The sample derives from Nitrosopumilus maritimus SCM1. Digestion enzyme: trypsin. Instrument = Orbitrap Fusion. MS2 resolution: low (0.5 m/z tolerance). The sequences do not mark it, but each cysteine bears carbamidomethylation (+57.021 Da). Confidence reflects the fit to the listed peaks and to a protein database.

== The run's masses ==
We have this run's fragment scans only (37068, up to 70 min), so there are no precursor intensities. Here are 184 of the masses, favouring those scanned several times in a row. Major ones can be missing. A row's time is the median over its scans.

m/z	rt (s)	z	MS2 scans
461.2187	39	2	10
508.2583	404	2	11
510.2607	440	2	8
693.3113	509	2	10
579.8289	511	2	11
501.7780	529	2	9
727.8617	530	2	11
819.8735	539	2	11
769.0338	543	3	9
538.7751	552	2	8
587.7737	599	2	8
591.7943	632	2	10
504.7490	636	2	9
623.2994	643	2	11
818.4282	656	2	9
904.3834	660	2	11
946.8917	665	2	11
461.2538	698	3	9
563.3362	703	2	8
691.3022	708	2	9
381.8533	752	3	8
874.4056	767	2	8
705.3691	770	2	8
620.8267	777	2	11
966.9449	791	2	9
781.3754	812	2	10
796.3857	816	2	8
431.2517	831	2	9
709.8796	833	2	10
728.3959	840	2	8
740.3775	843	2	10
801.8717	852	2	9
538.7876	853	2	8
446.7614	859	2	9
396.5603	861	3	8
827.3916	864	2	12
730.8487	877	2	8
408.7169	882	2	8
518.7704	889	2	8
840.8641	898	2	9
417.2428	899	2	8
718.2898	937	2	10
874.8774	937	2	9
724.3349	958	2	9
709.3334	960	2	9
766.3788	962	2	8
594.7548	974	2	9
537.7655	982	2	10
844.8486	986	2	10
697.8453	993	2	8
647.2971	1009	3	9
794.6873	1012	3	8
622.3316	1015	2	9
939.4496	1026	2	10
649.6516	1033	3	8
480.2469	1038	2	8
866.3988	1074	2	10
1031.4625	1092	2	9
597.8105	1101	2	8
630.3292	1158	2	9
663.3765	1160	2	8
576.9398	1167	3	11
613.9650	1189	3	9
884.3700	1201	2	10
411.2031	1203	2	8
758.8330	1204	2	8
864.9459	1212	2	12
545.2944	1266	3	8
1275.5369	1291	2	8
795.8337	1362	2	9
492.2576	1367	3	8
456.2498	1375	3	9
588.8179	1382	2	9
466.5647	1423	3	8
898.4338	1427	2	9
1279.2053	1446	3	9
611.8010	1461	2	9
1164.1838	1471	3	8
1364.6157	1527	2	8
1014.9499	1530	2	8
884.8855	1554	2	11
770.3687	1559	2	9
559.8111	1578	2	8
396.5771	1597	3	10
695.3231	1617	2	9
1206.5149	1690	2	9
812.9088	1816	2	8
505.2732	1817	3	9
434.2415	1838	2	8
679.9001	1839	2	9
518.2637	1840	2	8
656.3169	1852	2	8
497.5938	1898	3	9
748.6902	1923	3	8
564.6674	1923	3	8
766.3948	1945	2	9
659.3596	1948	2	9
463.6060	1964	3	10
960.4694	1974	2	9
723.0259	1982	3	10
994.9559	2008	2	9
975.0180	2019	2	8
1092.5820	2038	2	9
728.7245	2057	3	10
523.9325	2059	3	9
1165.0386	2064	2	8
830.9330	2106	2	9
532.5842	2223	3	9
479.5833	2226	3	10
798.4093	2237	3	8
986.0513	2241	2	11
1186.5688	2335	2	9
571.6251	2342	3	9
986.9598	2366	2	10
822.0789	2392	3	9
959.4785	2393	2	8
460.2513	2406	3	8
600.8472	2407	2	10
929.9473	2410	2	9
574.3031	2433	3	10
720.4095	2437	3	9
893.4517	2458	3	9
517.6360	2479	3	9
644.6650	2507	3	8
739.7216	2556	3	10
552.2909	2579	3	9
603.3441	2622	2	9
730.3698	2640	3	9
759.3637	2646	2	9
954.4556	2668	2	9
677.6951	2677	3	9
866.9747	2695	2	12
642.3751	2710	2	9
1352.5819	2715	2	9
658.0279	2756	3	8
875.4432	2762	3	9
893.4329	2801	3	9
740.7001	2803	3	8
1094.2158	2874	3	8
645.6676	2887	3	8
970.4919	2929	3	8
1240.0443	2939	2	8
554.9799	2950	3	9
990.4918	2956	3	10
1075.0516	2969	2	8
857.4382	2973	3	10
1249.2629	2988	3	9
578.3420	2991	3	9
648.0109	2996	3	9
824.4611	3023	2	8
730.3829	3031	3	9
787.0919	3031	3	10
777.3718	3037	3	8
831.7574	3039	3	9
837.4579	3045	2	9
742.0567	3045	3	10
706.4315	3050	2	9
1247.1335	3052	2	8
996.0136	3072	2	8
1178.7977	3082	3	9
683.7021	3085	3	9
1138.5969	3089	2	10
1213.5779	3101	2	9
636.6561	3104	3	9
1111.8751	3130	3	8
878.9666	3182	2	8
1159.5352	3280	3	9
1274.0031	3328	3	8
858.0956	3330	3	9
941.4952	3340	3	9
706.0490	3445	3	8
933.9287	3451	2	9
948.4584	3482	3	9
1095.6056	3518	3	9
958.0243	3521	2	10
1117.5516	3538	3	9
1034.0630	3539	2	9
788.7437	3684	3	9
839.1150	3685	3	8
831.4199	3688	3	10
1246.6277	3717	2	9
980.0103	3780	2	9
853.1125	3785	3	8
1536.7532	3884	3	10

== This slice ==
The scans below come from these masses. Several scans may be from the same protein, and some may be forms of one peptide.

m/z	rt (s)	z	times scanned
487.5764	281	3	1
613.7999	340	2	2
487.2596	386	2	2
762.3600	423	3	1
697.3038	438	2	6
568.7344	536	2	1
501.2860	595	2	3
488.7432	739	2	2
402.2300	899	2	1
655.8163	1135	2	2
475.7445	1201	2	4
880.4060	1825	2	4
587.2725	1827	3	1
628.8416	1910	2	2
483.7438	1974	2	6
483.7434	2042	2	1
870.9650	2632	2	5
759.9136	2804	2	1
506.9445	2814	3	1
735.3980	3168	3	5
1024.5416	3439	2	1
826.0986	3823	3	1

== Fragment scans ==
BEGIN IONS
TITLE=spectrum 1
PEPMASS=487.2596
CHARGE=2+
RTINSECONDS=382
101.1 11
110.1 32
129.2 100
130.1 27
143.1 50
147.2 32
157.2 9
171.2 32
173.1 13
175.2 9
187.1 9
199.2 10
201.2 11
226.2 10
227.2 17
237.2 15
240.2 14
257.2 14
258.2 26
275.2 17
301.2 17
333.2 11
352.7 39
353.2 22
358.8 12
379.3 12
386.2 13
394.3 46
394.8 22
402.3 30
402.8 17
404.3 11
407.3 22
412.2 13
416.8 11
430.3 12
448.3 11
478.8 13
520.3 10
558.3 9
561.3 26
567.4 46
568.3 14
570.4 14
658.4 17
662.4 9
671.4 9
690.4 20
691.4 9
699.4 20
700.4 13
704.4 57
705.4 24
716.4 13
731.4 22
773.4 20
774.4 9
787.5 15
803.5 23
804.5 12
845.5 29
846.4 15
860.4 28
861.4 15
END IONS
Peptide candidates:
1. GLVHYEQK, 0.99
Source protein: Tetratricopeptide TPR_2 repeat protein (Nmar_0681, A9A488)
Identified fragments: {"y1-18": 129.2, "y5": 704.4, "a2": 143.1, "y4": 567.4, "y5^2": 352.7, "immonium H": 110.1, "y1": 147.2, "b2": 171.2, "y6^2": 402.3, "y2-17": 258.2, "y5 iso1": 705.4, "y6": 803.5, "b4": 407.3, "b6": 699.4, "y2": 275.2, "y4 iso1": 568.3, "b5": 570.4, "y2-18": 257.2, "y3-18": 386.2, "y6 iso1": 804.5, "y3": 404.3}

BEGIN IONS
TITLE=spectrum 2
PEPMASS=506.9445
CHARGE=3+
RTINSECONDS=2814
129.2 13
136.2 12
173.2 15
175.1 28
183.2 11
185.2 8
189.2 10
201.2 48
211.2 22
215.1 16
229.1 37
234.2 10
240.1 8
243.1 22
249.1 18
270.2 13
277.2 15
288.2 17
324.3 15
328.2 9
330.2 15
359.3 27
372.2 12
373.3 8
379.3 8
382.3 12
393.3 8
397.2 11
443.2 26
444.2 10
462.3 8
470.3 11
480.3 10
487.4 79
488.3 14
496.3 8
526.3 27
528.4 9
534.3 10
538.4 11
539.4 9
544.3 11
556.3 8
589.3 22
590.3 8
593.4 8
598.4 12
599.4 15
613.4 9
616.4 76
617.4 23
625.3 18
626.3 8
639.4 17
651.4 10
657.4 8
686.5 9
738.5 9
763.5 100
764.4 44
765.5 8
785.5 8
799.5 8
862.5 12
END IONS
Peptide candidates:
1. LEEAITVFEQALR, 0.99
Source protein: Tetratricopeptide TPR_2 repeat protein (Nmar_0681, A9A488)
Identified fragments: {"y6": 763.5, "y4": 487.4, "y5": 616.4, "y6 iso1": 764.4, "y1": 175.1, "y3": 359.3, "b4": 443.2, "y5 iso1": 617.4, "b2": 243.1, "y2": 288.2, "a2": 215.1, "y5-17": 599.4, "y4 iso1": 488.3, "y7": 862.5, "b3": 372.2, "y5-18": 598.4, "y6^2": 382.3, "y4-17": 470.3, "b4 iso1": 444.2, "b5": 556.3, "b6": 657.4}

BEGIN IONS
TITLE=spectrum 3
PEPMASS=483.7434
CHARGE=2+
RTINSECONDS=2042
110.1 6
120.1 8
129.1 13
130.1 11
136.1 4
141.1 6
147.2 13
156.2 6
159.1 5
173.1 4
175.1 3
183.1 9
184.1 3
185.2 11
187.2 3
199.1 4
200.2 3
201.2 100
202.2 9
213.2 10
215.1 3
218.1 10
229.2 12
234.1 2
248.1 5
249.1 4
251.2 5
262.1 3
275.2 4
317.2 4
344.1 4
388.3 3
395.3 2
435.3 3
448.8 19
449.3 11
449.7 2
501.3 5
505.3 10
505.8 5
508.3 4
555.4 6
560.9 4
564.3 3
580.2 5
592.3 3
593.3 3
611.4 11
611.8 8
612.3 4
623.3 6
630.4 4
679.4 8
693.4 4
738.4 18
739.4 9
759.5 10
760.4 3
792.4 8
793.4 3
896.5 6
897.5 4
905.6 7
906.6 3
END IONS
Peptide candidates:
1. DLDDLFTK, 0.99
Source protein: Large ribosomal subunit protein uL15 (rpl15, A9A598)
Identified fragments: {"a2": 201.2, "y6": 738.4, "y1-18": 129.1, "y1": 147.2, "b2": 229.2, "y6 iso1": 739.4, "immonium F": 120.1, "a7": 792.4, "y5": 623.3, "y2": 248.1, "y4": 508.3, "b3": 344.1, "y3": 395.3}

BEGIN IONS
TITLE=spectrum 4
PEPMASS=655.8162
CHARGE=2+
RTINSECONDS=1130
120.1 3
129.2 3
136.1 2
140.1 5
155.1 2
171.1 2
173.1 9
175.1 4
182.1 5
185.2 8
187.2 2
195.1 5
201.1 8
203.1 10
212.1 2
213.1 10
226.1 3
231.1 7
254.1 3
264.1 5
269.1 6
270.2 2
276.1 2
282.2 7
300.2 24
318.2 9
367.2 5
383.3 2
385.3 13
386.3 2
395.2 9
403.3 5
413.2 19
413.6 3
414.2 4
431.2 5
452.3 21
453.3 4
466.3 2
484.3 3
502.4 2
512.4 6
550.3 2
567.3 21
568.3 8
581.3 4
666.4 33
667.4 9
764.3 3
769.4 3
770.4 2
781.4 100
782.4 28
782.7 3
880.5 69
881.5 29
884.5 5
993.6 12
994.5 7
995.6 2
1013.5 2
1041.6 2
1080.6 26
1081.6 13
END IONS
Peptide candidates:
1. ETSLVDVDYNR, 0.99
Source protein: Tetratricopeptide TPR_2 repeat protein (Nmar_0681, A9A488)
Identified fragments: {"y6": 781.4, "y7": 880.5, "y5": 666.4, "y7 iso1": 881.5, "y6 iso1": 782.4, "y9": 1080.6, "b3-18": 300.2, "y4": 567.3, "y3": 452.3, "b4-18": 413.2, "y9 iso1": 1081.6, "y8": 993.6, "b2-18": 213.1, "a2": 203.1, "b3": 318.2, "y5 iso1": 667.4, "y4 iso1": 568.3, "b2": 231.1, "b5-18": 512.4, "a4": 403.3, "b4": 431.2, "y3 iso1": 453.3, "y1": 175.1, "y6-17": 764.3, "y4-17": 550.3, "immonium Y": 136.1}

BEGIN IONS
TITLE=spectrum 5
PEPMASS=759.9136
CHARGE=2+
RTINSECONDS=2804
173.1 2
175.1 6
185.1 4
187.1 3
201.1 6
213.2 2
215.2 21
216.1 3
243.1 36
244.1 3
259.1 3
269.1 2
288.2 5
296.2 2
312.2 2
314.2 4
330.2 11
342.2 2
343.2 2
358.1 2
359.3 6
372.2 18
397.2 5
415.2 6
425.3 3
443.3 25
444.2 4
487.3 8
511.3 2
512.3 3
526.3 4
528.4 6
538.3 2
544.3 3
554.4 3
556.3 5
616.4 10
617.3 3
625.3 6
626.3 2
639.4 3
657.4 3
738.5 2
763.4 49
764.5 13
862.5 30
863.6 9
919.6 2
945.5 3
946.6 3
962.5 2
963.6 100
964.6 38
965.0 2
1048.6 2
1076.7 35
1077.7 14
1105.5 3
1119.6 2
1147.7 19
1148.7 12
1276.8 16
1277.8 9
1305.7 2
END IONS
The same neutral mass as scan 2, in a different charge state and at about the same time. The peaks in common include scan 2's b6, y1, y2, y3, y4, y5, y6 and y7.
Peptide candidates:
1. LEEAITVFEQALR, 0.99
Source protein: Tetratricopeptide TPR_2 repeat protein (Nmar_0681, A9A488)
Identified fragments: {"y8": 963.6, "y6": 763.4, "y8 iso1": 964.6, "b2": 243.1, "y9": 1076.7, "y7": 862.5, "b4": 443.3, "a2": 215.2, "y10": 1147.7, "b3": 372.2, "y11": 1276.8, "y9 iso1": 1077.7, "y6 iso1": 764.5, "y10 iso1": 1148.7, "y5": 616.4, "y11 iso1": 1277.8, "y7 iso1": 863.6, "y4": 487.3, "a5": 528.4, "y3": 359.3, "y1": 175.1, "a4": 415.2, "y2": 288.2, "b5": 556.3, "b4 iso1": 444.2, "b4-18": 425.3, "y8-17": 946.6, "y5 iso1": 617.3, "b6-18": 639.4, "y8-18": 945.5, "b6": 657.4, "b5-18": 538.3, "b7-18": 738.5, "y3-17": 342.2}

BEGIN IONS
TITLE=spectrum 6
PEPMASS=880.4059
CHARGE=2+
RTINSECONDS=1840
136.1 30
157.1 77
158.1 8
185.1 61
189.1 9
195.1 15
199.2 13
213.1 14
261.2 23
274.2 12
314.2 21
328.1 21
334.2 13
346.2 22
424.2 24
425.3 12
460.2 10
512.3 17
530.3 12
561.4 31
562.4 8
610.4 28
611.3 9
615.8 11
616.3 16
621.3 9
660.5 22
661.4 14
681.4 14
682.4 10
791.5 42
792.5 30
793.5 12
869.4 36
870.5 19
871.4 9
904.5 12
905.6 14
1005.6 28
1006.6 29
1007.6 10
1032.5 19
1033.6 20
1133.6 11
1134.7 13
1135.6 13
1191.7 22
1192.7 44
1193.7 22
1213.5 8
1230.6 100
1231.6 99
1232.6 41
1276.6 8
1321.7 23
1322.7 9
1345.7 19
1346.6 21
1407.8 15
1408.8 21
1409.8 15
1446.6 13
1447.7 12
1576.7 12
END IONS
Peptide candidates:
1. AIETDPTYGMAWYNK, 0.99
Source protein: Tetratricopeptide TPR_2 repeat protein (Nmar_0681, A9A488)
Identified fragments: {"y10": 1230.6, "a2": 157.1, "b2": 185.1, "y7": 869.4, "immonium Y": 136.1, "y4": 610.4, "y3": 424.2, "y2": 261.2, "b3": 314.2, "y8": 1032.5, "y11": 1345.7, "y7 iso1": 870.5, "b5-18": 512.3, "y10^2": 616.3, "y5": 681.4, "y12": 1446.6, "y12 iso1": 1447.7, "b5": 530.3, "y9": 1133.6, "y4 iso1": 611.3, "y10-17": 1213.5}

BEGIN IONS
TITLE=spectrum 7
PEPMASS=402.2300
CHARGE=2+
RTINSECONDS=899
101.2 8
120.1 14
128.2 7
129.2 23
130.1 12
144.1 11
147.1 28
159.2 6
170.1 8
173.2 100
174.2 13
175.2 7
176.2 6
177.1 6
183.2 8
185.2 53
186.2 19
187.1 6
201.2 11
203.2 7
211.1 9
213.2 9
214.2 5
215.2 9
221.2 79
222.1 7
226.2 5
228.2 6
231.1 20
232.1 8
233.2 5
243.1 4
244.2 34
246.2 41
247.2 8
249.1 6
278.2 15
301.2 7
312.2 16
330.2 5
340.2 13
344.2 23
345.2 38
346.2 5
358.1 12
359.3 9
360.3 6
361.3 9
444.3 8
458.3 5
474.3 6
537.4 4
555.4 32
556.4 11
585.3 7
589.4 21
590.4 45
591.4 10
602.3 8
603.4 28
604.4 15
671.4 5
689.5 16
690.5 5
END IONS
Peptide candidates:
1. SIEIDVK, 0.99
Source protein: Tetratricopeptide TPR_2 repeat protein (Nmar_0681, A9A488)
Identified fragments: {"a2": 173.2, "y2": 246.2, "y5": 603.4, "y1": 147.1, "y1-18": 129.2, "y3-17": 344.2, "b3-18": 312.2, "b2": 201.2, "y3": 361.3, "b2-18": 183.2, "y5-18": 585.3, "y4": 474.3, "y2-18": 228.2, "b3": 330.2}

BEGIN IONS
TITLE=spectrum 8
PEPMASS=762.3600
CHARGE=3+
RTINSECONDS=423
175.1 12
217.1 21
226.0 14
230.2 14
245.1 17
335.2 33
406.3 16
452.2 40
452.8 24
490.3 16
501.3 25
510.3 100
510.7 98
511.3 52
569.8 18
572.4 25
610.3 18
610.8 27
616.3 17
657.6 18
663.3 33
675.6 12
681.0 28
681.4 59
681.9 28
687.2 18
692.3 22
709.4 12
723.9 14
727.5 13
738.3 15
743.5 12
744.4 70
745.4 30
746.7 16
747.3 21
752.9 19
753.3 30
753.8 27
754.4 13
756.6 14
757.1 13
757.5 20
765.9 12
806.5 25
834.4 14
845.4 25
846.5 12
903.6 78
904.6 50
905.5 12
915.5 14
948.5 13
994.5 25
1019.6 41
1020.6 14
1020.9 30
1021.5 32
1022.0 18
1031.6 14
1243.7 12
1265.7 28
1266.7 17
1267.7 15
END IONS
Peptide candidates:
1. DEPDHYGHDSTKPPHPNITK, 0.99
Source protein: Large ribosomal subunit protein uL15 (rpl15, A9A598)
Identified fragments: {"y14^3": 510.3, "y8": 903.6, "y18^3": 681.4, "y8 iso1": 904.6, "b18^2": 1019.6, "y8^2": 452.2, "y18^2": 1021.5, "y5": 572.4, "y7": 806.5, "a2": 217.1, "b6": 757.5, "y11^2": 610.3, "b2": 245.1, "y2-18": 230.2, "y9": 1031.6, "y6": 709.4}

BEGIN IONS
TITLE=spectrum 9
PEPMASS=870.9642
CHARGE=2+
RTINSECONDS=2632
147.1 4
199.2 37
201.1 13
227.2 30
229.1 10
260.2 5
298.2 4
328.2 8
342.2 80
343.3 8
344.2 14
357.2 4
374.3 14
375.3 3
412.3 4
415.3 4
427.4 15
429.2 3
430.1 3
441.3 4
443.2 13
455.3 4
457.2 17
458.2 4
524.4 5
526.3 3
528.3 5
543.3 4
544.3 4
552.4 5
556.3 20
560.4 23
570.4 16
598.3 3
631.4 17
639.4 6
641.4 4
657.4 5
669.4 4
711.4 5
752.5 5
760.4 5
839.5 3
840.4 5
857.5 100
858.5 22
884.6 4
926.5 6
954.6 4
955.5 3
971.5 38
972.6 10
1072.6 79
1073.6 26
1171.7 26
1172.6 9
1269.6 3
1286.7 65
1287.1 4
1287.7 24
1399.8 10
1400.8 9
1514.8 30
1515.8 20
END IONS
Peptide candidates:
1. ILDIDVTNPEAWNLK, 0.99
Source protein: Tetratricopeptide TPR_2 repeat protein (Nmar_0681, A9A488)
Identified fragments: {"y7": 857.5, "b3": 342.2, "y9": 1072.6, "y11": 1286.7, "y8": 971.5, "a2": 199.2, "y13": 1514.8, "b2": 227.2, "y9 iso1": 1073.6, "y10": 1171.7, "y4": 560.4, "y7 iso1": 858.5, "y13 iso1": 1515.8, "y5": 631.4, "b5": 570.4, "a4": 427.4, "y3": 374.3, "y8 iso1": 972.6, "y12": 1399.8, "y10 iso1": 1172.6, "y12 iso1": 1400.8, "y2": 260.2, "b5-18": 552.4, "b7-18": 752.5, "y7-17": 840.4, "y6": 760.4, "b4": 455.3, "y8-17": 954.6, "b6": 669.4, "y4-17": 543.3, "y1": 147.1, "b8": 884.6, "y3-17": 357.2, "a6": 641.4, "y7^2": 429.2, "y11-17": 1269.6, "y3 iso1": 375.3, "y7-18": 839.5}

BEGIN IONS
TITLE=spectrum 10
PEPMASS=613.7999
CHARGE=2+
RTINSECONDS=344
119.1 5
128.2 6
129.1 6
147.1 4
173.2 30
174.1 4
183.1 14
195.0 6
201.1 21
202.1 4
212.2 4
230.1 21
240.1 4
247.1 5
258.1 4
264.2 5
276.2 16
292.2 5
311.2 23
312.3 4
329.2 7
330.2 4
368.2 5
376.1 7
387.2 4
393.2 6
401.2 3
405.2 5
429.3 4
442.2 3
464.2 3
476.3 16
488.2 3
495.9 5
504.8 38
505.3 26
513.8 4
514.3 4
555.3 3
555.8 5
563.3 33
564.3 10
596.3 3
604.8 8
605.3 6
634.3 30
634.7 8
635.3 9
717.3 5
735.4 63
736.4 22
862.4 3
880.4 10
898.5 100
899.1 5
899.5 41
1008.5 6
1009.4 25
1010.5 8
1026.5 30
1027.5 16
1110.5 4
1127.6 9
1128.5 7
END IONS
Peptide candidates:
1. VTQYTASAEEK, 0.99
Source protein: Large ribosomal subunit protein uL15 (rpl15, A9A598)
Identified fragments: {"y8": 898.5, "y7": 735.4, "y9-18^2": 504.8, "y5": 563.3, "y6": 634.3, "a2": 173.2, "y9": 1026.5, "y9-17": 1009.4, "b3-18": 311.2, "y7 iso1": 736.4, "b2": 201.1, "y9 iso1": 1027.5, "y2": 276.2, "y4": 476.3, "b2-18": 183.1, "y8-18": 880.4, "y5 iso1": 564.3, "y10": 1127.6, "y9-17 iso1": 1010.5, "prec-18^2": 604.8, "b3": 329.2, "y10 iso1": 1128.5, "y9-18": 1008.5, "y7-18": 717.3, "y3": 405.2, "y9^2": 513.8, "y3-18": 387.2, "y1": 147.1, "y2-18": 258.1, "y10-17": 1110.5, "a4": 464.2}

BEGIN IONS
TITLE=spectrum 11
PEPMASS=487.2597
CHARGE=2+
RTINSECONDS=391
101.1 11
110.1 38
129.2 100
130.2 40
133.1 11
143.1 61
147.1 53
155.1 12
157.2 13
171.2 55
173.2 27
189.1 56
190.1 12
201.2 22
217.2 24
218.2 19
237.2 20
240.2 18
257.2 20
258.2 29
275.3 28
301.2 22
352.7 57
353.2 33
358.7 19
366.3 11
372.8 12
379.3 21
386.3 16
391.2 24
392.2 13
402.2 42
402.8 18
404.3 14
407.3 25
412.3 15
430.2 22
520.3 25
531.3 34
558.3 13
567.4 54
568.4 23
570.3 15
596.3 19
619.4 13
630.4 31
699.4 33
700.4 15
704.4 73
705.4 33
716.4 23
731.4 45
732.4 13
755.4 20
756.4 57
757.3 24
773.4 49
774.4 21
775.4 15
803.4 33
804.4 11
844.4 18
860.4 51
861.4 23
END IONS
The same precursor as scan 1 and at about the same time. Recurring here: scan 1's y1, y2, y3, y4, y5, y5^2, y6 and y6^2.
Peptide candidates:
1. GLVHYEQK, 0.99
Source protein: Tetratricopeptide TPR_2 repeat protein (Nmar_0681, A9A488)
Identified fragments: {"y1-18": 129.2, "y5": 704.4, "a2": 143.1, "y5^2": 352.7, "b2": 171.2, "y4": 567.4, "y1": 147.1, "y6^2": 402.2, "immonium H": 110.1, "y6": 803.4, "y5 iso1": 705.4, "b6": 699.4, "y2-17": 258.2, "y2": 275.3, "b4": 407.3, "y4 iso1": 568.4, "a4": 379.3, "y2-18": 257.2, "y3-18": 386.3, "b5": 570.3, "b6 iso1": 700.4, "y3": 404.3, "y6 iso1": 804.4}

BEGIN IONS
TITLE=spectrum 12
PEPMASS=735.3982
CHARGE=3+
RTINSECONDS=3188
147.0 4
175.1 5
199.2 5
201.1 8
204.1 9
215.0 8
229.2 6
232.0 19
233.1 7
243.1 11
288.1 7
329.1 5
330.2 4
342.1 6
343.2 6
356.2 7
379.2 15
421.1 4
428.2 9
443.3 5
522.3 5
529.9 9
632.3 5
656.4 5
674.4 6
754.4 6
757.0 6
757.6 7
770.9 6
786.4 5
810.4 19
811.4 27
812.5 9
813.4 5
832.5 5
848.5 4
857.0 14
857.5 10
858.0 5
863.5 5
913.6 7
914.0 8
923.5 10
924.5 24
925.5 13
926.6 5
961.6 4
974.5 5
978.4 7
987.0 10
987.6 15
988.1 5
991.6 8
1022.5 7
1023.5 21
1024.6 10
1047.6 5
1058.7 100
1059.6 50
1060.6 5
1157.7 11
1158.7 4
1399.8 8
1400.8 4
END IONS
Peptide candidates:
1. ACFLSLLNQVPESLESLKR, 0.99
Source protein: Tetratricopeptide TPR_2 repeat protein (Nmar_0681, A9A488)
Identified fragments: {"y9": 1058.7, "y9 iso1": 1059.6, "b2": 232.0, "b3": 379.2, "y15^2": 857.0, "y10": 1157.7, "y17^2": 987.0, "y9^2": 529.9, "a2": 204.1, "y12": 1399.8, "y16^2": 913.6, "y13^2": 757.0, "b6-18": 674.4, "y5": 632.3, "y7": 832.5, "y1": 175.1, "b9": 1047.6, "y10 iso1": 1158.7, "y8": 961.6, "y12 iso1": 1400.8}

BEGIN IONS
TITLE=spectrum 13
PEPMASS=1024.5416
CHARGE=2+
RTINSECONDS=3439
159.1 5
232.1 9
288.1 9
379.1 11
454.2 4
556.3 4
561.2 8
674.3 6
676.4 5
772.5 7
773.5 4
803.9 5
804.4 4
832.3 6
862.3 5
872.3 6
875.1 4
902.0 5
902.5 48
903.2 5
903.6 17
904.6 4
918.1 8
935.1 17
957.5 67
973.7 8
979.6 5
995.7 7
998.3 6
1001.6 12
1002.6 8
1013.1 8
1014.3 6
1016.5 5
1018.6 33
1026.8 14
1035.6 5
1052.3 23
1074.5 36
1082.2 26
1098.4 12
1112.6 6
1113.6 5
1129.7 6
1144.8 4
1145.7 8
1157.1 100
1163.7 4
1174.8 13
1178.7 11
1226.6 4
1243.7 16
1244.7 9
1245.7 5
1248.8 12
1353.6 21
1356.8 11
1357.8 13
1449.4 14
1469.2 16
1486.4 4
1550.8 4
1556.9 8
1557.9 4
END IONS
Compared with scan 12, the neutral mass is about 156.10 Da lighter. Recurring here: scan 12's b2 and b3. Moved by the same mass: scan 12's y7 to 676.4 (y6 here), y9 to 902.5 (y8 here), y10 to 1001.6 (y9 here).
Peptide candidates:
1. ACFLSLLNQVPESLESLK, 0.99
Source protein: Tetratricopeptide TPR_2 repeat protein (Nmar_0681, A9A488)
Identified fragments: {"y8": 902.5, "y11 or b11": 1243.7, "y9": 1001.6, "b3": 379.1, "y12": 1356.8, "b2": 232.1, "y14": 1556.9, "y9 iso1": 1002.6, "b5-18": 561.2, "y10-17": 1112.6, "b6-18": 674.3, "y6": 676.4, "y10-17 iso1": 1113.6, "y14 iso1": 1557.9, "y10-18^2": 556.3}

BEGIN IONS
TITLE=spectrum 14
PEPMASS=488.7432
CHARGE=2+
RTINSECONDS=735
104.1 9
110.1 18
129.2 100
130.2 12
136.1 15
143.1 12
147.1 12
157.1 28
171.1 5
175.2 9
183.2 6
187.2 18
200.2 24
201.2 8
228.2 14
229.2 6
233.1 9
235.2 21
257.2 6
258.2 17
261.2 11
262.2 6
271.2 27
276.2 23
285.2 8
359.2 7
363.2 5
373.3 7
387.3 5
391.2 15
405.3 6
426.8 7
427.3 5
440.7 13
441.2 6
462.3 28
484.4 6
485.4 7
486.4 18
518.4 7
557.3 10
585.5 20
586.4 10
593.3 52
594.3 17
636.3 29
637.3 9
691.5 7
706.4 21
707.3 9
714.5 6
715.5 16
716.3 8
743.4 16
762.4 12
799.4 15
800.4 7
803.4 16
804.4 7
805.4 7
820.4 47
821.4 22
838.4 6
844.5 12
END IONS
Peptide candidates:
1. GVNLMADEK, 0.99
Source protein: Tetratricopeptide TPR_2 repeat protein (Nmar_0681, A9A488)
Identified fragments: {"a2": 129.2, "y5": 593.3, "y7": 820.4, "y4": 462.3, "b2": 157.1, "b3": 271.2, "y2": 276.2, "y7 iso1": 821.4, "y6": 706.4, "y5 iso1": 594.3, "y2-18": 258.2, "y7-17": 803.4, "y3": 391.2, "y1": 147.1, "immonium M": 104.1, "y6 iso1": 707.3, "y3-18": 373.3, "y7-17 iso1": 804.4}

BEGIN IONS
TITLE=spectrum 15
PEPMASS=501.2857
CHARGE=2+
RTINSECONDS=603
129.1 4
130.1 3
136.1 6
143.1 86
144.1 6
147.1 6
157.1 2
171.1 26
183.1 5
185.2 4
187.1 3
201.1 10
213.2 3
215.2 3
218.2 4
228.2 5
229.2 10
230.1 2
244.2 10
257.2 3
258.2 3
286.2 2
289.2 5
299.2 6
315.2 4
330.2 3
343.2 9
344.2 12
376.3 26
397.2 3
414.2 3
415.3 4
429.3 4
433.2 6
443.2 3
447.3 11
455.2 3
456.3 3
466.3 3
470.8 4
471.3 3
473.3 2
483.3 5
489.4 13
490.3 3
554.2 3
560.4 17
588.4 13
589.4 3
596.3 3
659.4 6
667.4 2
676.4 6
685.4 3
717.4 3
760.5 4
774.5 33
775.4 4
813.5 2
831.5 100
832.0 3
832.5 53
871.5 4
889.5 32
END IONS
Peptide candidates:
1. AVGGEVISAAK, 0.99
Source protein: Large ribosomal subunit protein uL15 (rpl15, A9A598)
Identified fragments: {"y9": 831.5, "a2": 143.1, "y8": 774.5, "b2": 171.1, "y4": 376.3, "y5": 489.4, "y6": 588.4, "y2-17": 201.1, "y1": 147.1, "b3": 228.2, "y3": 289.2, "y8 iso1": 775.4, "y1-18": 129.1, "y2": 218.2, "y7": 717.4, "y6 iso1": 589.4, "b5": 414.2, "a8": 685.4, "a4": 257.2, "y5-18": 471.3, "y5 iso1": 490.3, "y9-18": 813.5}

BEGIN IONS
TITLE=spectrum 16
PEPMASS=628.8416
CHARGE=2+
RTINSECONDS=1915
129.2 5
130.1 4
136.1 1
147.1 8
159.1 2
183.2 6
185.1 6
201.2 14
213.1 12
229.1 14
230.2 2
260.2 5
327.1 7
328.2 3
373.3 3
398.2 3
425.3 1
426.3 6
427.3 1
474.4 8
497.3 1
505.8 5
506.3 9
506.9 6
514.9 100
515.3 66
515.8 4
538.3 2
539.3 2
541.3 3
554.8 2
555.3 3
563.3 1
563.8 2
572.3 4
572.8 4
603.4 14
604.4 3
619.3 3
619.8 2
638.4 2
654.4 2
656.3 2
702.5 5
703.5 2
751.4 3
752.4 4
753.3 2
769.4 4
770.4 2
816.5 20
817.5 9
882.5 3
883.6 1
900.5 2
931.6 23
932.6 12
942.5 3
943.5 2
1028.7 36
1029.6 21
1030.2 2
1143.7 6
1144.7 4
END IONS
Peptide candidates:
1. IDPDNVETLLK, 0.99
Source protein: Tetratricopeptide TPR_2 repeat protein (Nmar_0681, A9A488)
Identified fragments: {"y9^2": 514.9, "y9": 1028.7, "y8": 931.6, "y9 iso1": 1029.6, "y7": 816.5, "a2": 201.2, "y5": 603.4, "b2": 229.1, "y8 iso1": 932.6, "y7 iso1": 817.5, "y1": 147.1, "y4": 474.4, "y10": 1143.7, "y6": 702.5, "y2": 260.2, "y1-18": 129.2, "y10^2": 572.3, "y10 iso1": 1144.7, "b5": 555.3, "y5 iso1": 604.4, "y3": 373.3, "y6 iso1": 703.5, "b5-17": 538.3, "b6": 654.4}

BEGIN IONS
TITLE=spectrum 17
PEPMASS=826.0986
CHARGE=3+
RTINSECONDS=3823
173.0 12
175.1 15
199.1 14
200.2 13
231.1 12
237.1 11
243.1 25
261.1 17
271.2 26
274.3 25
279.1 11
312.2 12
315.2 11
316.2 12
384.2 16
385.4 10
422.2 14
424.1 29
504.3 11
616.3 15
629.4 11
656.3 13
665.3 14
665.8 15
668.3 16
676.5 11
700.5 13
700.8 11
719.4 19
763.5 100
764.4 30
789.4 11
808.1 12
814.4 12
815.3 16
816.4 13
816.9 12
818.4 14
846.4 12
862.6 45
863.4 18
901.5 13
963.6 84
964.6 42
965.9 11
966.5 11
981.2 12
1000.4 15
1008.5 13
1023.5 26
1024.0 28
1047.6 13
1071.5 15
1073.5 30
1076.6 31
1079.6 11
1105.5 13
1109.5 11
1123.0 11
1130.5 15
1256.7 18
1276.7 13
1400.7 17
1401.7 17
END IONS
Against scan 5, this peptide measures about 957.46 Da heavier. Recurring here: scan 5's y1, y5, y6, y7, y8, y9 and y11. Shifted by that mass: scan 5's b4 to 1400.7 (b13 here).
Peptide candidates:
1. GVNLMADEKLEEAITVFEQALR, 0.99
Source protein: Tetratricopeptide TPR_2 repeat protein (Nmar_0681, A9A488)
Identified fragments: {"y6": 763.5, "y8": 963.6, "y7": 862.6, "y8 iso1": 964.6, "y9": 1076.6, "y6 iso1": 764.4, "b3": 271.2, "a3": 243.1, "y7 iso1": 863.4, "b13": 1400.7, "b13 iso1": 1401.7, "b4": 384.2, "b10": 1071.5, "y5": 616.3, "y1": 175.1, "b12^2": 665.3, "b12-18^2": 656.3, "y11": 1276.7, "b15^2": 808.1, "b13^2": 700.8}

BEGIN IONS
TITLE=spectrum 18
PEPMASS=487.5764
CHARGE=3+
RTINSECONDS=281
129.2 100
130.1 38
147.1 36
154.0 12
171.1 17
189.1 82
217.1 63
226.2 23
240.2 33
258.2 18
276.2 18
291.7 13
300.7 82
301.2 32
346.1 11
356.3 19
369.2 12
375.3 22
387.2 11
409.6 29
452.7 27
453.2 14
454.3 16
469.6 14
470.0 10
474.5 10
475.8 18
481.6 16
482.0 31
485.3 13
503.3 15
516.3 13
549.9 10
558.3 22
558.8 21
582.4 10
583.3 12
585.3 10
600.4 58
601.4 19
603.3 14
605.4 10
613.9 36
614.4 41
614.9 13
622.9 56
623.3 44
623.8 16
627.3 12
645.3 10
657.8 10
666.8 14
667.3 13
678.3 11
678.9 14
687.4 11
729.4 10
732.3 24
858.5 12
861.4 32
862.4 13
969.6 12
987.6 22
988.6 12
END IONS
Peptide candidates:
1. SEEKEEEPKVEK, 0.99
Source protein: Tetratricopeptide TPR_2 repeat protein (Nmar_0681, A9A488)
Identified fragments: {"y1-18": 129.2, "y5^2": 300.7, "a2": 189.1, "b2": 217.1, "y5": 600.4, "y10^2": 622.9, "y1": 147.1, "b7": 861.4, "b6": 732.3, "y3": 375.3, "y8": 987.6, "y9^2": 558.3, "y5 iso1": 601.4, "y2": 276.2, "y2-18": 258.2, "prec-18^3": 481.6, "y4": 503.3, "b5": 603.3, "b7 iso1": 862.4, "y4-18 or y8-18^2": 485.3, "y5-17": 583.3, "y8 iso1": 988.6, "y7": 858.5, "b3": 346.1, "y11^2": 687.4, "y6": 729.4, "b11^2": 657.8, "y5-18": 582.4}

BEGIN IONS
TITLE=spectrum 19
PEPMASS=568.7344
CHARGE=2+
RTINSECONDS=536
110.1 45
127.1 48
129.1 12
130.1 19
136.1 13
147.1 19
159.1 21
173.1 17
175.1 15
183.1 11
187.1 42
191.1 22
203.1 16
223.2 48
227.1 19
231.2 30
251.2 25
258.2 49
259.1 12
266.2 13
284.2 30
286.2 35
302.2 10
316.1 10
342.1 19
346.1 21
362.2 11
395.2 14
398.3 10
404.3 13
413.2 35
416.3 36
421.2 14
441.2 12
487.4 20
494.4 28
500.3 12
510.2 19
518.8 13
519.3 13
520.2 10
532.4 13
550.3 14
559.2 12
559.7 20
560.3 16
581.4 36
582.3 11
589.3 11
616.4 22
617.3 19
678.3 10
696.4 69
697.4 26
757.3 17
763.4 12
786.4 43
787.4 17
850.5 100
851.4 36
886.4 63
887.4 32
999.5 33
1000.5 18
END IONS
Peptide candidates:
1. SDGEEVVTEDG, 0.90
Source protein: Large ribosomal subunit protein uL15 (rpl15, A9A598)
Identified fragments: {"y2": 191.1, "prec-18^2": 559.7, "y2-18": 173.1, "b2": 203.1, "a2": 175.1, "y4": 421.2, "b5-18": 500.3, "y3-18": 302.2}

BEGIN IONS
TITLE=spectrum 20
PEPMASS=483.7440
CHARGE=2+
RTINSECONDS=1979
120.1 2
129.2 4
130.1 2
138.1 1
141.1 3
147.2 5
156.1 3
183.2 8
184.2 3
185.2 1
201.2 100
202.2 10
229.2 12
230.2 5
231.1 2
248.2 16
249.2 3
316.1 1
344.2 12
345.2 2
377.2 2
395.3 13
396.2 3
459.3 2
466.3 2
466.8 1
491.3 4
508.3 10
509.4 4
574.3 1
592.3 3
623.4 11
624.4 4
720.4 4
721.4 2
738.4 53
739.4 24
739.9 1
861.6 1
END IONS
The same precursor as scan 3. Shared peaks include that scan's b2, b3, y1, y2, y3, y4, y5 and y6.
Peptide candidates:
1. DLDDLFTK, 0.99
Source protein: Large ribosomal subunit protein uL15 (rpl15, A9A598)
Identified fragments: {"a2": 201.2, "y6": 738.4, "y6 iso1": 739.4, "y2": 248.2, "y3": 395.3, "b2": 229.2, "b3": 344.2, "y5": 623.4, "y4": 508.3, "y1": 147.2, "y5 iso1": 624.4, "y6-18": 720.4, "y1-18": 129.2, "y4-17": 491.3, "y4 iso1": 509.4, "y3 iso1": 396.2, "immonium F": 120.1}

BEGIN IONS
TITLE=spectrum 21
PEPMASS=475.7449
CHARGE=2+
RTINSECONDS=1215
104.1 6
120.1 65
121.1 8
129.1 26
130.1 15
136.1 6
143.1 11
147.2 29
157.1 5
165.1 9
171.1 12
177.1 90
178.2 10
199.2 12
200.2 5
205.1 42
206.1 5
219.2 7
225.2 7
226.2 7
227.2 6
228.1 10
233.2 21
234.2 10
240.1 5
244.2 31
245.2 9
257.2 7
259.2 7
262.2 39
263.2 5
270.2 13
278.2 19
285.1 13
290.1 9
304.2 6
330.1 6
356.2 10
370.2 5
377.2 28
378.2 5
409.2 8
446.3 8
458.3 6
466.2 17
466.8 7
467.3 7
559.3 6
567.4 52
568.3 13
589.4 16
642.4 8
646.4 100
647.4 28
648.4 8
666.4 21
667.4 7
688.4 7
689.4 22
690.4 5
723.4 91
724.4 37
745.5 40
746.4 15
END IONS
Peptide candidates:
1. GGLGVTGMMK, 0.99
Source protein: Large ribosomal subunit protein uL15 (rpl15, A9A598)
Identified fragments: {"y7": 723.4, "y5": 567.4, "y7 iso1": 724.4, "y1": 147.2, "y1-18": 129.1, "y6": 666.4, "y2": 278.2, "y4": 466.2, "y5 iso1": 568.3, "b4": 285.1, "a5": 356.2, "b3": 228.1, "y3": 409.2, "prec-18^2": 466.8, "y6 iso1": 667.4, "a4": 257.2, "immonium M": 104.1}

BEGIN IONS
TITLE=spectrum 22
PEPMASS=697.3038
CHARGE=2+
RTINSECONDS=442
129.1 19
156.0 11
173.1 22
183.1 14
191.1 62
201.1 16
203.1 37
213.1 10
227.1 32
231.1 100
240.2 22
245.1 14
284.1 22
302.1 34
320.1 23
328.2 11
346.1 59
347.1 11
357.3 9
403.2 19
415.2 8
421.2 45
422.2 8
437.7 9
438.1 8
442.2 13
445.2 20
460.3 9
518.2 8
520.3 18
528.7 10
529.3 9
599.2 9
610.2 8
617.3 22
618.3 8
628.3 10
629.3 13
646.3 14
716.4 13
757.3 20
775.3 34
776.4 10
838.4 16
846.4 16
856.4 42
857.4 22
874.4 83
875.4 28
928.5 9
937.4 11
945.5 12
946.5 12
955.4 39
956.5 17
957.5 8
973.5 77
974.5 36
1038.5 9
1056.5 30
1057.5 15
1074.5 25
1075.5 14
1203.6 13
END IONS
Relative to scan 19, the neutral mass is about 257.14 Da heavier. Recurring here: scan 19's y2 and y4. Shifted by that mass: that scan's b2 to 460.3 (b4 here).
Peptide candidates:
1. EKSDGEEVVTEDG, 0.99
Source protein: Large ribosomal subunit protein uL15 (rpl15, A9A598)
Identified fragments: {"b8": 874.4, "b9": 973.5, "y2": 191.1, "y4": 421.2, "b8-18": 856.4, "b9-18": 955.4, "b9 iso1": 974.5, "b7": 775.3, "y3-18": 302.1, "b10-18": 1056.5, "b8 iso1": 875.4, "b10": 1074.5, "y3": 320.1, "y2-18": 173.1, "b2-18": 240.2, "b7-18": 757.3, "y4-18": 403.2, "y5": 520.3, "b9-18 iso1": 956.5, "a8": 846.4, "b6": 646.3, "b10 iso1": 1075.5, "b11": 1203.6, "b6-17": 629.3, "b4-18": 442.2, "a9": 945.5, "b3-17": 328.2, "b6-18": 628.3, "b7 iso1": 776.4, "b4": 460.3, "y4 iso1": 422.2}

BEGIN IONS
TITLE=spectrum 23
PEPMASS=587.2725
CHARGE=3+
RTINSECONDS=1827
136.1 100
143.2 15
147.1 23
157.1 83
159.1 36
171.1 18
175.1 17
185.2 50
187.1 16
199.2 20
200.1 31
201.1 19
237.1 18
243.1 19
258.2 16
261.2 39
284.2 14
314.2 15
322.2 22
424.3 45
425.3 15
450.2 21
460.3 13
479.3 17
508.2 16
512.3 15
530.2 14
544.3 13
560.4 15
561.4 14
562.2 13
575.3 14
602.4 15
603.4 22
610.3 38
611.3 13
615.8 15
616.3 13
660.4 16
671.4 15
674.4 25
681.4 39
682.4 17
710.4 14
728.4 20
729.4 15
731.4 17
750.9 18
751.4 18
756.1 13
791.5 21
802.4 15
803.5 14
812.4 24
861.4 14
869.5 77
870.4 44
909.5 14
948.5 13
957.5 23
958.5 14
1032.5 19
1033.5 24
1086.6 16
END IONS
The same neutral mass as scan 6, at another charge and at about the same time. The peaks in common include scan 6's b3, b5, y2, y3, y4, y5, y7 and y8.
Peptide candidates:
1. AIETDPTYGMAWYNK, 0.99
Source protein: Tetratricopeptide TPR_2 repeat protein (Nmar_0681, A9A488)
Identified fragments: {"immonium Y": 136.1, "a2": 157.1, "y7": 869.5, "b2": 185.2, "y3": 424.3, "y7 iso1": 870.4, "y5": 681.4, "y2": 261.2, "y4": 610.3, "immonium W": 159.1, "y6": 812.4, "y1": 147.1, "b7": 728.4, "y8": 1032.5, "y5 iso1": 682.4, "y3 iso1": 425.3, "b5-18": 512.3, "y10^2": 615.8, "b3": 314.2, "b7-18": 710.4, "b5": 530.2, "y4 iso1": 611.3, "b9": 948.5}

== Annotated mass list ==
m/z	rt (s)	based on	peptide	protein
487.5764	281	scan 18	SEEKEEEPKVEK	Tetratricopeptide TPR_2 repeat protein (A9A488)
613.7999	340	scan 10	VTQYTASAEEK	rpl15
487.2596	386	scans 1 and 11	GLVHYEQK	Tetratricopeptide TPR_2 repeat protein (A9A488)
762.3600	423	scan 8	DEPDHYGHDSTKPPHPNITK	rpl15
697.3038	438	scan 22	EKSDGEEVVTEDG	rpl15
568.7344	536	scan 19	SDGEEVVTEDG	rpl15
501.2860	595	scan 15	AVGGEVISAAK	rpl15
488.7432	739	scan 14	GVNLMADEK	Tetratricopeptide TPR_2 repeat protein (A9A488)
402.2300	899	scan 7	SIEIDVK	Tetratricopeptide TPR_2 repeat protein (A9A488)
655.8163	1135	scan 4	ETSLVDVDYNR	Tetratricopeptide TPR_2 repeat protein (A9A488)
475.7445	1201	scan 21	GGLGVTGMMK	rpl15
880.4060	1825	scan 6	AIETDPTYGMAWYNK	Tetratricopeptide TPR_2 repeat protein (A9A488)
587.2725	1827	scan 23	AIETDPTYGMAWYNK	Tetratricopeptide TPR_2 repeat protein (A9A488)
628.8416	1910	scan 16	IDPDNVETLLK	Tetratricopeptide TPR_2 repeat protein (A9A488)
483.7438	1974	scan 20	DLDDLFTK	rpl15
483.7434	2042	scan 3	DLDDLFTK	rpl15
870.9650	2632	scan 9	ILDIDVTNPEAWNLK	Tetratricopeptide TPR_2 repeat protein (A9A488)
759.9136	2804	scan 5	LEEAITVFEQALR	Tetratricopeptide TPR_2 repeat protein (A9A488)
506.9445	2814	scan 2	LEEAITVFEQALR	Tetratricopeptide TPR_2 repeat protein (A9A488)
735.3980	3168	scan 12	ACFLSLLNQVPESLESLKR	Tetratricopeptide TPR_2 repeat protein (A9A488)
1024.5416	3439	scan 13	ACFLSLLNQVPESLESLK	Tetratricopeptide TPR_2 repeat protein (A9A488)
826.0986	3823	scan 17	GVNLMADEKLEEAITVFEQALR	Tetratricopeptide TPR_2 repeat protein (A9A488)

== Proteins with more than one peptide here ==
- Scans 1, 2, 4, 5, 6, 7, 9, 11, 12, 13, 14, 16, 17, 18 and 23: 12 peptides of Tetratricopeptide TPR_2 repeat protein (Nmar_0681, A9A488). These scans cover residues 11-22, 26-36, 43-75, 96-118 and 130-170 of its 375 residues.
- Scans 3, 8, 10, 15, 19, 20, 21 and 22: 7 peptides of Large ribosomal subunit protein uL15 (rpl15, A9A598). These scans cover residues 32-41, 50-69, 76-83, 118-128 and 131-154 of its 154 residues.